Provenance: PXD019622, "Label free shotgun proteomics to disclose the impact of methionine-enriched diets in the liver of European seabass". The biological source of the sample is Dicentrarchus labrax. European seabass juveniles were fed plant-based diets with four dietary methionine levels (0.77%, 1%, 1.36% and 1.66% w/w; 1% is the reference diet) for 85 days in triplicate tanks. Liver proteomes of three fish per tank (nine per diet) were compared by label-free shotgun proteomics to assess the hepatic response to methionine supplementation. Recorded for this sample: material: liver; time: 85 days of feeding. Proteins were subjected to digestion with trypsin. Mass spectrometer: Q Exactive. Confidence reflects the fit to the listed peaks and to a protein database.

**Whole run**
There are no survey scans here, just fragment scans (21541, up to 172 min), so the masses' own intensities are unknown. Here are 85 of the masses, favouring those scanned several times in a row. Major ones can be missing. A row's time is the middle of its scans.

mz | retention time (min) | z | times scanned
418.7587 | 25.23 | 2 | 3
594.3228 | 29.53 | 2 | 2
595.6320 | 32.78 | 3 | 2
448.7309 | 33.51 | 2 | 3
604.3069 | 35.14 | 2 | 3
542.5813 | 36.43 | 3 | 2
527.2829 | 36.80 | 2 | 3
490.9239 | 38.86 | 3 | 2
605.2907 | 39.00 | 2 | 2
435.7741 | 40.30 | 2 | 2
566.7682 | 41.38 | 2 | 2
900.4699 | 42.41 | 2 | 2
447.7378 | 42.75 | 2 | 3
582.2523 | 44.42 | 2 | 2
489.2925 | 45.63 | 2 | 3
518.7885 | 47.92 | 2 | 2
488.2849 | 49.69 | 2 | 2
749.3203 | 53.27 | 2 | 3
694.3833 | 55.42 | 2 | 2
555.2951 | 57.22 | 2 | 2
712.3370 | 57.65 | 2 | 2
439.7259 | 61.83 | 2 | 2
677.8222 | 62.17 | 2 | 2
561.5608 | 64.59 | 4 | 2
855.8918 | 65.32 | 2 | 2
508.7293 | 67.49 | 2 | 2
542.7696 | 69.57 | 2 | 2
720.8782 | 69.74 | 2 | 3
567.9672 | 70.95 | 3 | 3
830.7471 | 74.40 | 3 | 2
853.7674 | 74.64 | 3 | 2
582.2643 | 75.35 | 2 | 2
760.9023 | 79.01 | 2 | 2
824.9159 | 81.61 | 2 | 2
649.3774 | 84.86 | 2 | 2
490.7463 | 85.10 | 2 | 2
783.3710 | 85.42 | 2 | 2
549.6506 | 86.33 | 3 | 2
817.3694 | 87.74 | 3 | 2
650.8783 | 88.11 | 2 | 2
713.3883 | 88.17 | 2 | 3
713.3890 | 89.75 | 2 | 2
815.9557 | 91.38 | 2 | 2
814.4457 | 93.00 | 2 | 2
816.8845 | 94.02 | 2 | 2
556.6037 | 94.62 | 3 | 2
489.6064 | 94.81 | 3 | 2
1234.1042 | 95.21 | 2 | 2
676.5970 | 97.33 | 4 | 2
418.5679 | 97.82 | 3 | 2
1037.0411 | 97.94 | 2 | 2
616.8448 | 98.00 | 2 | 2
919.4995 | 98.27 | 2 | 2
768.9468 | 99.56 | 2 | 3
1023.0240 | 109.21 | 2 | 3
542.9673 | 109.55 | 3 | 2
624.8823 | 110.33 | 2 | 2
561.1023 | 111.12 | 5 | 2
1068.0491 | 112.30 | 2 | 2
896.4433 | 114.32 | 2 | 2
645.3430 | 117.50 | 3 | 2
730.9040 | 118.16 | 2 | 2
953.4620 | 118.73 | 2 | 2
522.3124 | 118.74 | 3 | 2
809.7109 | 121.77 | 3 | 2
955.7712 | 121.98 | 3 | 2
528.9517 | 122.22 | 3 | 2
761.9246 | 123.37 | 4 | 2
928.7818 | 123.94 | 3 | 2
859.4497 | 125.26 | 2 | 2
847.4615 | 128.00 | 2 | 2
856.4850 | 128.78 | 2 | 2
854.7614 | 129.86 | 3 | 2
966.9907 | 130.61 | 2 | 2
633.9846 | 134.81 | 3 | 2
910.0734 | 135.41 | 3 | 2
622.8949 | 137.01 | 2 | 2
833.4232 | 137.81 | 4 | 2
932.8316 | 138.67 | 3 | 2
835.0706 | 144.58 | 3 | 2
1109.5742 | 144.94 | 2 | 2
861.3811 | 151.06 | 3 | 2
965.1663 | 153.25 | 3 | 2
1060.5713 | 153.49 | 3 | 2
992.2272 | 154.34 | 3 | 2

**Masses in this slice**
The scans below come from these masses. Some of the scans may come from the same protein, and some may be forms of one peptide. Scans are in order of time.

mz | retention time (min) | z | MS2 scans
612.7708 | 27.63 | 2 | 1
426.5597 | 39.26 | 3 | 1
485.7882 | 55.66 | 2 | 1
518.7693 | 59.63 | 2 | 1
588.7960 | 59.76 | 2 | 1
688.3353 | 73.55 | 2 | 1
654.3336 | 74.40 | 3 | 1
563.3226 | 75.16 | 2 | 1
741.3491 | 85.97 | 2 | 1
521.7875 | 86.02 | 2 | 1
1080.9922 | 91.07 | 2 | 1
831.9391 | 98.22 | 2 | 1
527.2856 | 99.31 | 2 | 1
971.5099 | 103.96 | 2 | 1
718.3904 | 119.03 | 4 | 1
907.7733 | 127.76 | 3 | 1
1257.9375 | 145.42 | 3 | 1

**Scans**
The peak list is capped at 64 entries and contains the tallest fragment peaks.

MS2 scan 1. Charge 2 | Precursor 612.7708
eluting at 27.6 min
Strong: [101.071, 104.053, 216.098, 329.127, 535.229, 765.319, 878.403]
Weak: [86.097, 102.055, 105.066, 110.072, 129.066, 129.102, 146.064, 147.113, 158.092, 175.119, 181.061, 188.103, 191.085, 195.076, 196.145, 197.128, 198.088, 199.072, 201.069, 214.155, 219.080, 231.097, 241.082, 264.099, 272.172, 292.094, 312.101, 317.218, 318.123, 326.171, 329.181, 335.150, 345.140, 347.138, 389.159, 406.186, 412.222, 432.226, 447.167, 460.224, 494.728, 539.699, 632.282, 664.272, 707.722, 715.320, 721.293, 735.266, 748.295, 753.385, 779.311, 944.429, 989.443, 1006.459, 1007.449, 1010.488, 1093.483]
Fragment matches:
86.10	imm. L/I
101.07	imm. Q
102.06	imm. E
104.05	imm. M
158.09	y1-NH3
175.12	y1
188.10	int. SQ-CO
191.09	a2
198.09	int. SQ-H2O
201.07	b2-H2O
216.10	int. SQ
219.08	b2
231.10	int. TE
318.12	y2-NH3
329.13	b3-H2O
329.18	int. SQI
335.15	y2
347.14	b3
389.16	y3-NH3
406.19	y3
432.23	a4
460.22	b4
494.73	y8-H2O^2+
535.23	y4
664.27	y5
748.30	y6-NH3
765.32	y6
878.40	y7
989.44	y8-NH3
1006.46	y8
Call: MSQITEEAC(+57.02)R
Confidence in the match: 0.99
Source protein: Zgc:162297 (zgc:162297, A0A8P4G5M6)

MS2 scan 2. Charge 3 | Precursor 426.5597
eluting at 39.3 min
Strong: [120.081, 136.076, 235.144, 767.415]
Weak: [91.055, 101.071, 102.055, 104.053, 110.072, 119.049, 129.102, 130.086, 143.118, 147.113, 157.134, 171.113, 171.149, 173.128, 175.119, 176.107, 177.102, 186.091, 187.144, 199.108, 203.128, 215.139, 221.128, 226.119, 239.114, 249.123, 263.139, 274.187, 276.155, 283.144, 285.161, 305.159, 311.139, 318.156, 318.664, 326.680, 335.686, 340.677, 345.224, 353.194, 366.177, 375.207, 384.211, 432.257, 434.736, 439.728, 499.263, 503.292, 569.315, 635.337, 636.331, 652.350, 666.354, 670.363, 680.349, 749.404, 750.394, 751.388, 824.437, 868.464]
Fragment matches:
110.07	imm. H
120.08	imm. F
136.08	imm. Y
143.12	int. GL-CO
171.11	int. GL
175.12	y1
199.11	int. TP
221.13	int. FT-CO
235.14	a2
239.11	int. TH
249.12	int. FT
263.14	b2
276.16	y5-H2O^2+
283.14	int. YF-CO
285.16	y5^2+
311.14	int. YF
326.68	y6-H2O^2+
335.69	y6^2+
345.22	y3
375.21	y7-H2O^2+
384.21	y7^2+
432.26	y4
434.74	y8^2+
499.26	y9-H2O^2+
569.32	y5
652.35	y6-H2O
670.36	y6
749.40	y7-H2O
750.39	y7-NH3
767.42	y7
868.46	y8
Call: VYFTPTHSGLR
Confidence in the match: 0.99
Source protein: protein-glutamine gamma-glutamyltransferase (TGM2, E6ZFH4)

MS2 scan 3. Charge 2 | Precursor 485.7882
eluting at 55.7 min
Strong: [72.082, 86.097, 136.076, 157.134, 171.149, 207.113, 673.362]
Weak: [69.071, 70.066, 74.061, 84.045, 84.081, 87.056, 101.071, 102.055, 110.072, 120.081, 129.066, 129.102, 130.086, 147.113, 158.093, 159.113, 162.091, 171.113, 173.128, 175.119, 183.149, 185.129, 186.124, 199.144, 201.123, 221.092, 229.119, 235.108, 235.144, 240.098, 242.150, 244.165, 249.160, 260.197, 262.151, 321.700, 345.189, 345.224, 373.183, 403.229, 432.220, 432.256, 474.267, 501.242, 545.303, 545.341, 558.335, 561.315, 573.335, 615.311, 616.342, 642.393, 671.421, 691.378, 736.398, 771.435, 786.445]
Fragment matches:
84.05	imm. E-H2O
86.10	imm. L/I
102.06	imm. E
157.13	a2
158.09	y1-NH3
175.12	y1
185.13	b2
242.15	int. IGA
432.22	y4
545.30	y5
616.34	y6
673.36	y7
786.45	y8
Call: AIIGALGAER
Confidence in the match: 0.99
Source protein: GCN1 activator of EIF2AK4 (gcn1, A0A8C4H883)

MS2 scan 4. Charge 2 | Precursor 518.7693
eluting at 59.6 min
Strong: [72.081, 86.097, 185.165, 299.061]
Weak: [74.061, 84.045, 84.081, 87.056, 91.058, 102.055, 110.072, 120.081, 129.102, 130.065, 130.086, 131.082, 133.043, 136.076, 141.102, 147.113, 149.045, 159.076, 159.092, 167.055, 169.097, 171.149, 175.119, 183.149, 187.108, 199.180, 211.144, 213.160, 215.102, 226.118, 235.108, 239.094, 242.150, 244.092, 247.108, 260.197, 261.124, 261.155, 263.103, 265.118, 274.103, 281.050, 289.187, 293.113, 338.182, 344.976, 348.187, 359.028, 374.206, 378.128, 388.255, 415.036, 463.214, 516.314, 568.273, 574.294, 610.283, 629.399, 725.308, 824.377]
Fragment matches:
72.08	imm. V
84.08	imm. K-NH3
86.10	imm. L/I
87.06	imm. N
120.08	imm. F
129.10	y1-H2O
130.09	y1-NH3
147.11	y1
185.17	a2
187.11	int. VD-CO
213.16	b2
215.10	int. VD
235.11	int. DF-CO
261.16	y2
263.10	int. DF
348.19	y3
378.13	int. DFD
463.21	y4
610.28	y5
725.31	y6
824.38	y7
Call: LVVDFDSNK
Confidence in the match: 0.99
Source protein: protein-glutamine gamma-glutamyltransferase (TGM2, E6ZFH4)

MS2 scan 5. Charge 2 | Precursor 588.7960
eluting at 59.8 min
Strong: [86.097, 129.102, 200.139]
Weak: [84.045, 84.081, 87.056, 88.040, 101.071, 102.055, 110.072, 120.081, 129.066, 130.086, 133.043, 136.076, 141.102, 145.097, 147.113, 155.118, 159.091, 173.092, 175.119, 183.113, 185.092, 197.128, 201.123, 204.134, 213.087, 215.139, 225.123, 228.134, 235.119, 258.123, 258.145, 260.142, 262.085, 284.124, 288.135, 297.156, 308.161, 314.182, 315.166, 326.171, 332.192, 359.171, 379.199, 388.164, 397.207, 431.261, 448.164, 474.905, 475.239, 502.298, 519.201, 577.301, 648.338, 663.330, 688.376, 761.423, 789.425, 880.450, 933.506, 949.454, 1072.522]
Fragment matches:
84.05	imm. Q-NH3
84.08	imm. K-NH3
86.10	imm. L/I
87.06	a1
101.07	imm. Q
129.10	y1-H2O
130.09	y1-NH3
133.04	imm. C(cam)
147.11	y1
159.09	imm. W
200.14	a2
204.13	y2
228.13	b2
258.12	int. WA
262.09	int. C(+57.02)T
288.14	int. TW
314.18	y3-H2O
315.17	y3-NH3
332.19	y3
359.17	int. TWA
388.16	b3
431.26	y4
448.16	int. C(+57.02)TW
502.30	y5
519.20	int. C(+57.02)TWA
688.38	y6
789.43	y7
949.45	y8
Call: NLC(+57.02)TWAVQGK
Confidence in the match: 0.99
Source protein: Zgc:162944 (zgc:162944, A0A8P4FWI3)
Looks chimeric with: EITALAPTTMK (2+), giving y3 379.20, y5 577.30, y6 648.34, y7 761.42, y9 933.51

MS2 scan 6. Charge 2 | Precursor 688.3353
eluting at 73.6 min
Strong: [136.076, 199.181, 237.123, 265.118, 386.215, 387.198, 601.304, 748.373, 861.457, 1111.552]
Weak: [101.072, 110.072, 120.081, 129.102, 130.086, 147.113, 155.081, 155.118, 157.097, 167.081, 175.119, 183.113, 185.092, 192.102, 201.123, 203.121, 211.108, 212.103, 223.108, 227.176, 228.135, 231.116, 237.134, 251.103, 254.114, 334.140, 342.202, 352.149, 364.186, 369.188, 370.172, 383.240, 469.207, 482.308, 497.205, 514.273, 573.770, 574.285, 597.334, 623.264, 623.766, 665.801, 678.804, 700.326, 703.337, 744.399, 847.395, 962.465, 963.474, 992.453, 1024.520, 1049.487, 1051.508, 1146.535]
Fragment matches:
101.07	imm. Q
120.08	imm. F
136.08	imm. Y
175.12	y1
212.10	int. PN
223.11	int. YS-CO
237.12	a2
251.10	int. YS
265.12	b2
334.14	b3-H2O
352.15	b3
364.19	int. SYL
369.19	y3-NH3
386.22	y3
497.21	b4-H2O
514.27	y4
601.30	y5
748.37	y6
861.46	y7
1024.52	y8
1111.55	y9
Call: TYSYLFSQPNR
Confidence in the match: 0.99
Source protein: Carboxylic ester hydrolase (CEL, A0A172EAK8)

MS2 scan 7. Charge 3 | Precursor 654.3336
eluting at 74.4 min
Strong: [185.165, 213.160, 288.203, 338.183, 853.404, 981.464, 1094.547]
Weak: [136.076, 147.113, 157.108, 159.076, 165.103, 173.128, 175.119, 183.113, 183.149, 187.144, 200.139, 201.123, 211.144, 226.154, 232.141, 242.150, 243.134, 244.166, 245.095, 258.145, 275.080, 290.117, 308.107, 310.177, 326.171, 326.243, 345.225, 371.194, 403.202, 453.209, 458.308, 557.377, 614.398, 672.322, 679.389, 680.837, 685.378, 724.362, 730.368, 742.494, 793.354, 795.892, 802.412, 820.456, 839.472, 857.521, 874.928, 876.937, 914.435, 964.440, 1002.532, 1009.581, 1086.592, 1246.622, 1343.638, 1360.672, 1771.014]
Fragment matches:
157.11	y1-H2O
175.12	y1
185.17	a2
213.16	b2
232.14	y2
290.12	int. SAM
326.24	int. VLL
345.23	y3
403.20	int. LSAM
458.31	y4
557.38	y5
614.40	y6
672.32	y12-NH3^2+
680.84	y12^2+
730.37	y13^2+
742.49	y7
795.89	y14^2+
857.52	y8
874.93	y16^2+
1086.59	y10
1246.62	y11
1343.64	y12-NH3
1360.67	y12
Call: VLSAMVNC(+57.02)NDDKGVLLGR
Confidence in the match: 0.99
Source protein: protein-glutamine gamma-glutamyltransferase (TGM2, E6ZFH4)

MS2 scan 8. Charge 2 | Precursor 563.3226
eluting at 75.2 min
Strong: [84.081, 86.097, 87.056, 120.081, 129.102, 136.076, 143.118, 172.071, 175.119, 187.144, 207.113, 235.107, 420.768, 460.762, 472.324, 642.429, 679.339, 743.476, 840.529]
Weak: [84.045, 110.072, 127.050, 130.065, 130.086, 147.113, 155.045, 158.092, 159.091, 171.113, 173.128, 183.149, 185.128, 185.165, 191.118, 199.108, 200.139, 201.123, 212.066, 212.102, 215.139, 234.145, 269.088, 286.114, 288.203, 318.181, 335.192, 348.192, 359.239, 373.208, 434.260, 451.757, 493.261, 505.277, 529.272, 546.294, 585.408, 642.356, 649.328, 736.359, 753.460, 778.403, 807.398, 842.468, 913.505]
Fragment matches:
86.10	imm. L/I
87.06	imm. N
155.05	b2-NH3
158.09	y1-NH3
172.07	b2
175.12	y1
269.09	b3-NH3
286.11	b3
288.20	y2
359.24	y3
420.77	y8^2+
472.32	y4
585.41	y5
642.43	y6
743.48	y7
840.53	y8
Call: GNNPTGLLALR
Confidence in the match: 0.99
Source protein: Adducin 3 (A0A8P4GEP0)

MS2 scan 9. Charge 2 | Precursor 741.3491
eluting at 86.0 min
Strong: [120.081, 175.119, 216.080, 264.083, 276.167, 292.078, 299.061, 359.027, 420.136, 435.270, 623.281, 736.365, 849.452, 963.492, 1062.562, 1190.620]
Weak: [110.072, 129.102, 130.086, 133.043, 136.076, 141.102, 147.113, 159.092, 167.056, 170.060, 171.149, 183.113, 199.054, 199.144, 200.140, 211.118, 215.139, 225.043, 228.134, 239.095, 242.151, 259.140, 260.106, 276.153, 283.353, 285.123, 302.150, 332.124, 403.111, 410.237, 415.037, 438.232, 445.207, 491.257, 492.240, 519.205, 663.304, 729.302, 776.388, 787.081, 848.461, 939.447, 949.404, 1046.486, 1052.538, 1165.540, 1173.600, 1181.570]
Fragment matches:
133.04	a1
175.12	y1
200.14	int. QV-CO
228.13	int. QV
259.14	y2-NH3
260.11	int. MQ
264.08	a2
276.17	y2
292.08	b2
403.11	b3-NH3
420.14	b3
492.24	y4
519.21	b4
623.28	y5
729.30	b6-NH3
736.37	y6
849.45	y7
963.49	y8
1062.56	y9
1173.60	y10-NH3
1190.62	y10
Call: C(+57.02)MQVNLIMTDTR
Confidence in the match: 0.99
Source protein: Carboxylic ester hydrolase (CEL, A0A172EAK8)

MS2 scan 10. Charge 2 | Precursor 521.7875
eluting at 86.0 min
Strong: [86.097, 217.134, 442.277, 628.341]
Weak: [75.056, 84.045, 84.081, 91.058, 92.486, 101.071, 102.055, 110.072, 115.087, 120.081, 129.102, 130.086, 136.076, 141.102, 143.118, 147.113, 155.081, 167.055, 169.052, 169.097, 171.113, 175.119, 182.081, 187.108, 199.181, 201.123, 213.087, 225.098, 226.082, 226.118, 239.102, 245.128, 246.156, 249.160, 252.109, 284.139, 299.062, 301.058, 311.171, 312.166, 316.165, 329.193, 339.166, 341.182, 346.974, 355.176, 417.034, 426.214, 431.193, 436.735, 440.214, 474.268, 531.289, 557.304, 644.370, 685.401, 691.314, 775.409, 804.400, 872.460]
Fragment matches:
86.10	imm. L/I
120.08	imm. F
143.12	a2
155.08	int. PG
171.11	b2
175.12	y1
217.13	int. PF-CO
245.13	int. PF
312.17	y3-NH3
316.17	int. PFA
329.19	y3
431.19	int. PFAD
436.74	y8^2+
442.28	y4
557.30	y5
628.34	y6
775.41	y7
872.46	y8
Call: GIPFADIPGR
Confidence in the match: 0.99
Source protein: Carboxylic ester hydrolase (CEL, A0A172EAK8)

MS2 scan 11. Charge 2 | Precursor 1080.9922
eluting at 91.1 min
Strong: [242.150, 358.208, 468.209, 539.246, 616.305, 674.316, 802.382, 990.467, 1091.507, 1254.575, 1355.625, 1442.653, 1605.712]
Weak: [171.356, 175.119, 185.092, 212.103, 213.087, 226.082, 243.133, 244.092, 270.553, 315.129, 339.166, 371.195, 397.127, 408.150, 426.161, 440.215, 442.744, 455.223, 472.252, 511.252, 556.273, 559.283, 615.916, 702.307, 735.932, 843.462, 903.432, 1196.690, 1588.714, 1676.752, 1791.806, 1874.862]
Fragment matches:
212.10	int. NP
226.08	int. EN-H2O
242.15	b3
243.13	int. LE
244.09	int. EN
315.13	int. ENA
358.21	y3
371.20	b4
455.22	y4-NH3
468.21	b5-NH3
472.25	y4
539.25	b6-NH3
556.27	b6
559.28	y5
616.31	y6
702.31	b7-NH3
802.38	y7
903.43	y8
990.47	y9
1091.51	y10
1254.58	y11
1355.63	y12
1442.65	y13
1605.71	y14
1676.75	y15
Call: AGLENAYSTYTSTWGSNPNK
Confidence in the match: 0.99
Source protein: Carboxylic ester hydrolase (CEL, A0A172EAK8)

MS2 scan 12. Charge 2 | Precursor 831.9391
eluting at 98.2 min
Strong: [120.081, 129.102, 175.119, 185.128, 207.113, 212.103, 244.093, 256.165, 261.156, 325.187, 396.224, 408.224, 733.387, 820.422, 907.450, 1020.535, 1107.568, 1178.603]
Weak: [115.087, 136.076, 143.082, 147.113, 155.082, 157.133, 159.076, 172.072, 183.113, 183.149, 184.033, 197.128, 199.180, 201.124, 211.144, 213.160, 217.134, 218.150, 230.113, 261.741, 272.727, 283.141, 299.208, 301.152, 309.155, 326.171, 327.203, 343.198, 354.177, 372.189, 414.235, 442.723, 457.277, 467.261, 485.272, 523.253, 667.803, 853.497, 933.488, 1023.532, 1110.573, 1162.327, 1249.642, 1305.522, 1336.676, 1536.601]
Fragment matches:
115.09	int. AA-CO
120.08	imm. F
129.10	y1-H2O
143.08	int. AA
147.11	y1
157.13	a2
159.08	int. AS
183.11	int. SL-H2O
183.15	int. PL-CO
185.13	b2
201.12	int. SL
211.14	int. PL
212.10	int. AAS-H2O
230.11	int. AAS
256.17	b3
261.16	y3
299.21	a4
301.15	int. AAAS
326.17	int. PLD
327.20	b4
343.20	int. AASL
396.22	b5-H2O
408.22	y4
414.24	b5
457.28	a6
467.26	b6-H2O
485.27	b6
523.25	y5
733.39	y7
820.42	y8
907.45	y9
1020.54	y10
1107.57	y11
1178.60	y12
1249.64	y13
1336.68	y14
Call: LAAASAASLSSPLDFGGK
Confidence in the match: 0.99
Source protein: Delta(14)-sterol reductase LBR (lbr, A0A8C4FFX6)

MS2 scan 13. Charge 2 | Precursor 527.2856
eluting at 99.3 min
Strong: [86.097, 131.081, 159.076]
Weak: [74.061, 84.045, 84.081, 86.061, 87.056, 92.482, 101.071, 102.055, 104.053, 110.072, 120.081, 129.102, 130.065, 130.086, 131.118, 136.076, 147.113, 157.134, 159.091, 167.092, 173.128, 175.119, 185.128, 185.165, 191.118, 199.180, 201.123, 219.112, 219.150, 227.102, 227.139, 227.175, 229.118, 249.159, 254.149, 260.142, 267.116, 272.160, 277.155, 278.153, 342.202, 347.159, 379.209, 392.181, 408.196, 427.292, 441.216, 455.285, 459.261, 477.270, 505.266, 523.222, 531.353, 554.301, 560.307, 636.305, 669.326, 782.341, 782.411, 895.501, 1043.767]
Fragment matches:
84.08	imm. K-NH3
86.10	imm. L/I
104.05	imm. M
129.10	y1-H2O
130.09	y1-NH3
131.08	a2
136.08	imm. Y
147.11	y1
157.13	int. AL-CO
159.08	b2
185.13	int. AL
199.18	int. LL-CO
201.12	int. LD-CO
227.18	int. LL
229.12	int. LD
249.16	int. LY-CO
254.15	b3-H2O
260.14	y2-H2O
272.16	b3
277.16	int. LY
278.15	y2
342.20	int. LLD
392.18	int. DLY
408.20	int. LYM
441.22	y3
455.29	int. LLDL
505.27	int. LDLY
523.22	int. DLYM
554.30	y4
669.33	y5
782.41	y6
895.50	y7
Call: SALLDLYMK
Confidence in the match: 0.99
Source protein: GCN1 activator of EIF2AK4 (gcn1, A0A8C4H883)

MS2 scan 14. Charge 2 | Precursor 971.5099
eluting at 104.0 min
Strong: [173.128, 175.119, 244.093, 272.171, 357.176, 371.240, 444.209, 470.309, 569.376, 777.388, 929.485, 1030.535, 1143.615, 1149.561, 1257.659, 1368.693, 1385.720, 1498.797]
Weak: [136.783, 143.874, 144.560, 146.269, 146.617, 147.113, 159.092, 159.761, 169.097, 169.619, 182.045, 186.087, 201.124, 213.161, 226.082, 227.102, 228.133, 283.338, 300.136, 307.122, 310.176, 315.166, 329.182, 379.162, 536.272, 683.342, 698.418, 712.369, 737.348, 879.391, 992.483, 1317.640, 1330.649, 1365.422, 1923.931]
Fragment matches:
173.13	a2
175.12	y1
201.12	b2
226.08	int. NE-H2O
228.13	int. NL
244.09	int. NE
272.17	y2
315.17	b3
329.18	int. NLT
357.18	int. NEL
371.24	y3
444.21	b4
470.31	y4
569.38	y5
698.42	y6
929.49	y8
1030.54	y9
1143.62	y10
1257.66	y11
1368.69	y12-NH3
1385.72	y12
1498.80	y13
Call: TVNELQNLTC(+57.02)AEVVVPR
Confidence in the match: 0.99
Source protein: Insulin-like growth factor 2 mRNA binding protein 3 (igf2bp3, A0A8C4EHL6)

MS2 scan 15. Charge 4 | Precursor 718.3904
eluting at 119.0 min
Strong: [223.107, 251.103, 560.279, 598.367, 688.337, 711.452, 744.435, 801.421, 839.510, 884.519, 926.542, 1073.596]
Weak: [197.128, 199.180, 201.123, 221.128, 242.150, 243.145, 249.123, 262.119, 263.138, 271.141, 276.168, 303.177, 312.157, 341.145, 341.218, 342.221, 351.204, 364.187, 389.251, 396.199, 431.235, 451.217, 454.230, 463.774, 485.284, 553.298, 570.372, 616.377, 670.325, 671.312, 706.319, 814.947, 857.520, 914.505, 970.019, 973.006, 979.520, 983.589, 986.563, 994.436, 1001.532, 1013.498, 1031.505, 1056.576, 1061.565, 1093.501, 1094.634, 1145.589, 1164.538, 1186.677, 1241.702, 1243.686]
Fragment matches:
201.12	int. VT
242.15	int. QI
243.15	b4^2+
303.18	y2
431.24	y3
463.77	b8^2+
485.28	b4
560.28	y4
570.37	a5
598.37	b5
670.33	y5-H2O
671.31	y5-NH3
688.34	y5
711.45	b6
801.42	y6
839.51	b7
914.51	y7
926.54	b8
970.02	b17-H2O^2+
973.01	y16^2+
1001.53	y8
1094.63	b10
1241.70	b11
Call: RVTQILQSPAFKEELESLIQEQQR
Confidence in the match: 0.99
Source protein: Adducin 3 (A0A8P4GEP0)

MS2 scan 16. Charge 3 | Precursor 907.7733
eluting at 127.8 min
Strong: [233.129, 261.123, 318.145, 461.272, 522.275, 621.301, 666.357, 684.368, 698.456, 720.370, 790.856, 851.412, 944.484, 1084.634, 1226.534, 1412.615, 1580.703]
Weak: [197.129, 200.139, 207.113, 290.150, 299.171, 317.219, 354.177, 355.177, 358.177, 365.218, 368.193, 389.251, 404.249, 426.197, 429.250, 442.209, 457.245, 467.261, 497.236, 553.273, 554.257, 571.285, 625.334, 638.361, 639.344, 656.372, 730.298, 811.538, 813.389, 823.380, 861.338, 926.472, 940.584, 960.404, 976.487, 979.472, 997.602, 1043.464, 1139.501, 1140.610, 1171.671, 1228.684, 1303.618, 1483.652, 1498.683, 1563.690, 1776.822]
Fragment matches: -
Call: none found

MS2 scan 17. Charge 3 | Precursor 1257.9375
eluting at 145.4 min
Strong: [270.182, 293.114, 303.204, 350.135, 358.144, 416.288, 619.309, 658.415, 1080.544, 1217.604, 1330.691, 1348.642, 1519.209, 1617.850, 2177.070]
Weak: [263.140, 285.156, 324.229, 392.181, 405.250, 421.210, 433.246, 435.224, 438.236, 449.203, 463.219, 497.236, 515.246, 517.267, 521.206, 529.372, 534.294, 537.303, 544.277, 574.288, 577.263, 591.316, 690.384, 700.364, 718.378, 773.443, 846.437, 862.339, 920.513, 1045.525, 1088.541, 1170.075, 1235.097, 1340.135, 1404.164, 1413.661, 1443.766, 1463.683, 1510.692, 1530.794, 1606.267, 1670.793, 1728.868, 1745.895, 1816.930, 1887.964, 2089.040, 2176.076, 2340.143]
Fragment matches:
263.14	int. VY
270.18	b3
285.16	int. GVQ
293.11	int. YE
303.20	y3
350.14	int. YEG
358.14	int. EPM
392.18	int. VYE
405.25	a4
416.29	y4
433.25	b4
449.20	int. VYEG
521.21	int. PMEY
529.37	y5
544.28	b5-H2O
591.32	a6
619.31	b6
658.42	y6
690.38	a7
700.36	b7-H2O
718.38	b7
773.44	y7
846.44	b8
920.51	y8
1080.54	y9
1088.54	y21^2+
1170.08	y22^2+
1217.60	y10
1330.69	y11
1340.14	y25-NH3^2+
1348.64	y25^2+
1404.16	y26-H2O^2+
1443.77	y12
1463.68	y27^2+
1519.21	y28-NH3^2+
1530.79	y13
1728.87	y15-NH3
1745.90	y15
1816.93	y16
1887.96	y17
2089.04	y20
2176.08	y21
2177.07	y21 isotope
Call: GLVYEGVQTEPMEYSGGSAAQSSLLHC(+57.02)FDELLGVK
Confidence in the match: 0.99
Source protein: Indoleamine 2,3-dioxygenase 1 (ido1, A0A8C4HA77)

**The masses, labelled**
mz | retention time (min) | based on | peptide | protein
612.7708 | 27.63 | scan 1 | MSQITEEAC(+57.02)R | Zgc:162297 (A0A8P4G5M6)
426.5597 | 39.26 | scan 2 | VYFTPTHSGLR | TGM2
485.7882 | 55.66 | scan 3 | AIIGALGAER | gcn1
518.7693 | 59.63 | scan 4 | LVVDFDSNK | TGM2
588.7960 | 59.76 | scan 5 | NLC(+57.02)TWAVQGK | Zgc:162944 (A0A8P4FWI3)
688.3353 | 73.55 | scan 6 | TYSYLFSQPNR | CEL
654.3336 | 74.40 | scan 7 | VLSAMVNC(+57.02)NDDKGVLLGR | TGM2
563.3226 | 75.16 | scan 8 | GNNPTGLLALR | Adducin 3 (A0A8P4GEP0)
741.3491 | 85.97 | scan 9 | C(+57.02)MQVNLIMTDTR | CEL
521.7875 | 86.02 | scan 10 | GIPFADIPGR | CEL
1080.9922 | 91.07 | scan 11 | AGLENAYSTYTSTWGSNPNK | CEL
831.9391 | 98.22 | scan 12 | LAAASAASLSSPLDFGGK | lbr
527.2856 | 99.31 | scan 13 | SALLDLYMK | gcn1
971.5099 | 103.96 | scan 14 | TVNELQNLTC(+57.02)AEVVVPR | igf2bp3
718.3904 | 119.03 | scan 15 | RVTQILQSPAFKEELESLIQEQQR | Adducin 3 (A0A8P4GEP0)
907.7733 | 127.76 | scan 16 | unlabelled | -
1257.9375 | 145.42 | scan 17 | GLVYEGVQTEPMEYSGGSAAQSSLLHC(+57.02)FDELLGVK | ido1

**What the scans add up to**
- Scans 2, 4 and 7: 3 peptides of protein-glutamine gamma-glutamyltransferase (TGM2, E6ZFH4). These scans cover residues 117-134, 546-556 and 558-566 of its 580 residues.
- Scans 3 and 13: 2 peptides of GCN1 activator of EIF2AK4 (gcn1, A0A8C4H883). These scans cover residues 221-229 and 1870-1879 of its 2671 residues.
- Scans 6, 9, 10 and 11: 4 peptides of Carboxylic ester hydrolase (CEL, A0A172EAK8). These scans cover residues 50-59, 82-93, 374-393 and 429-439 of its 555 residues.
- Scans 8 and 15: 2 peptides of Adducin 3 (A0A8P4GEP0). These scans cover residues 57-80 and 82-92 of its 682 residues.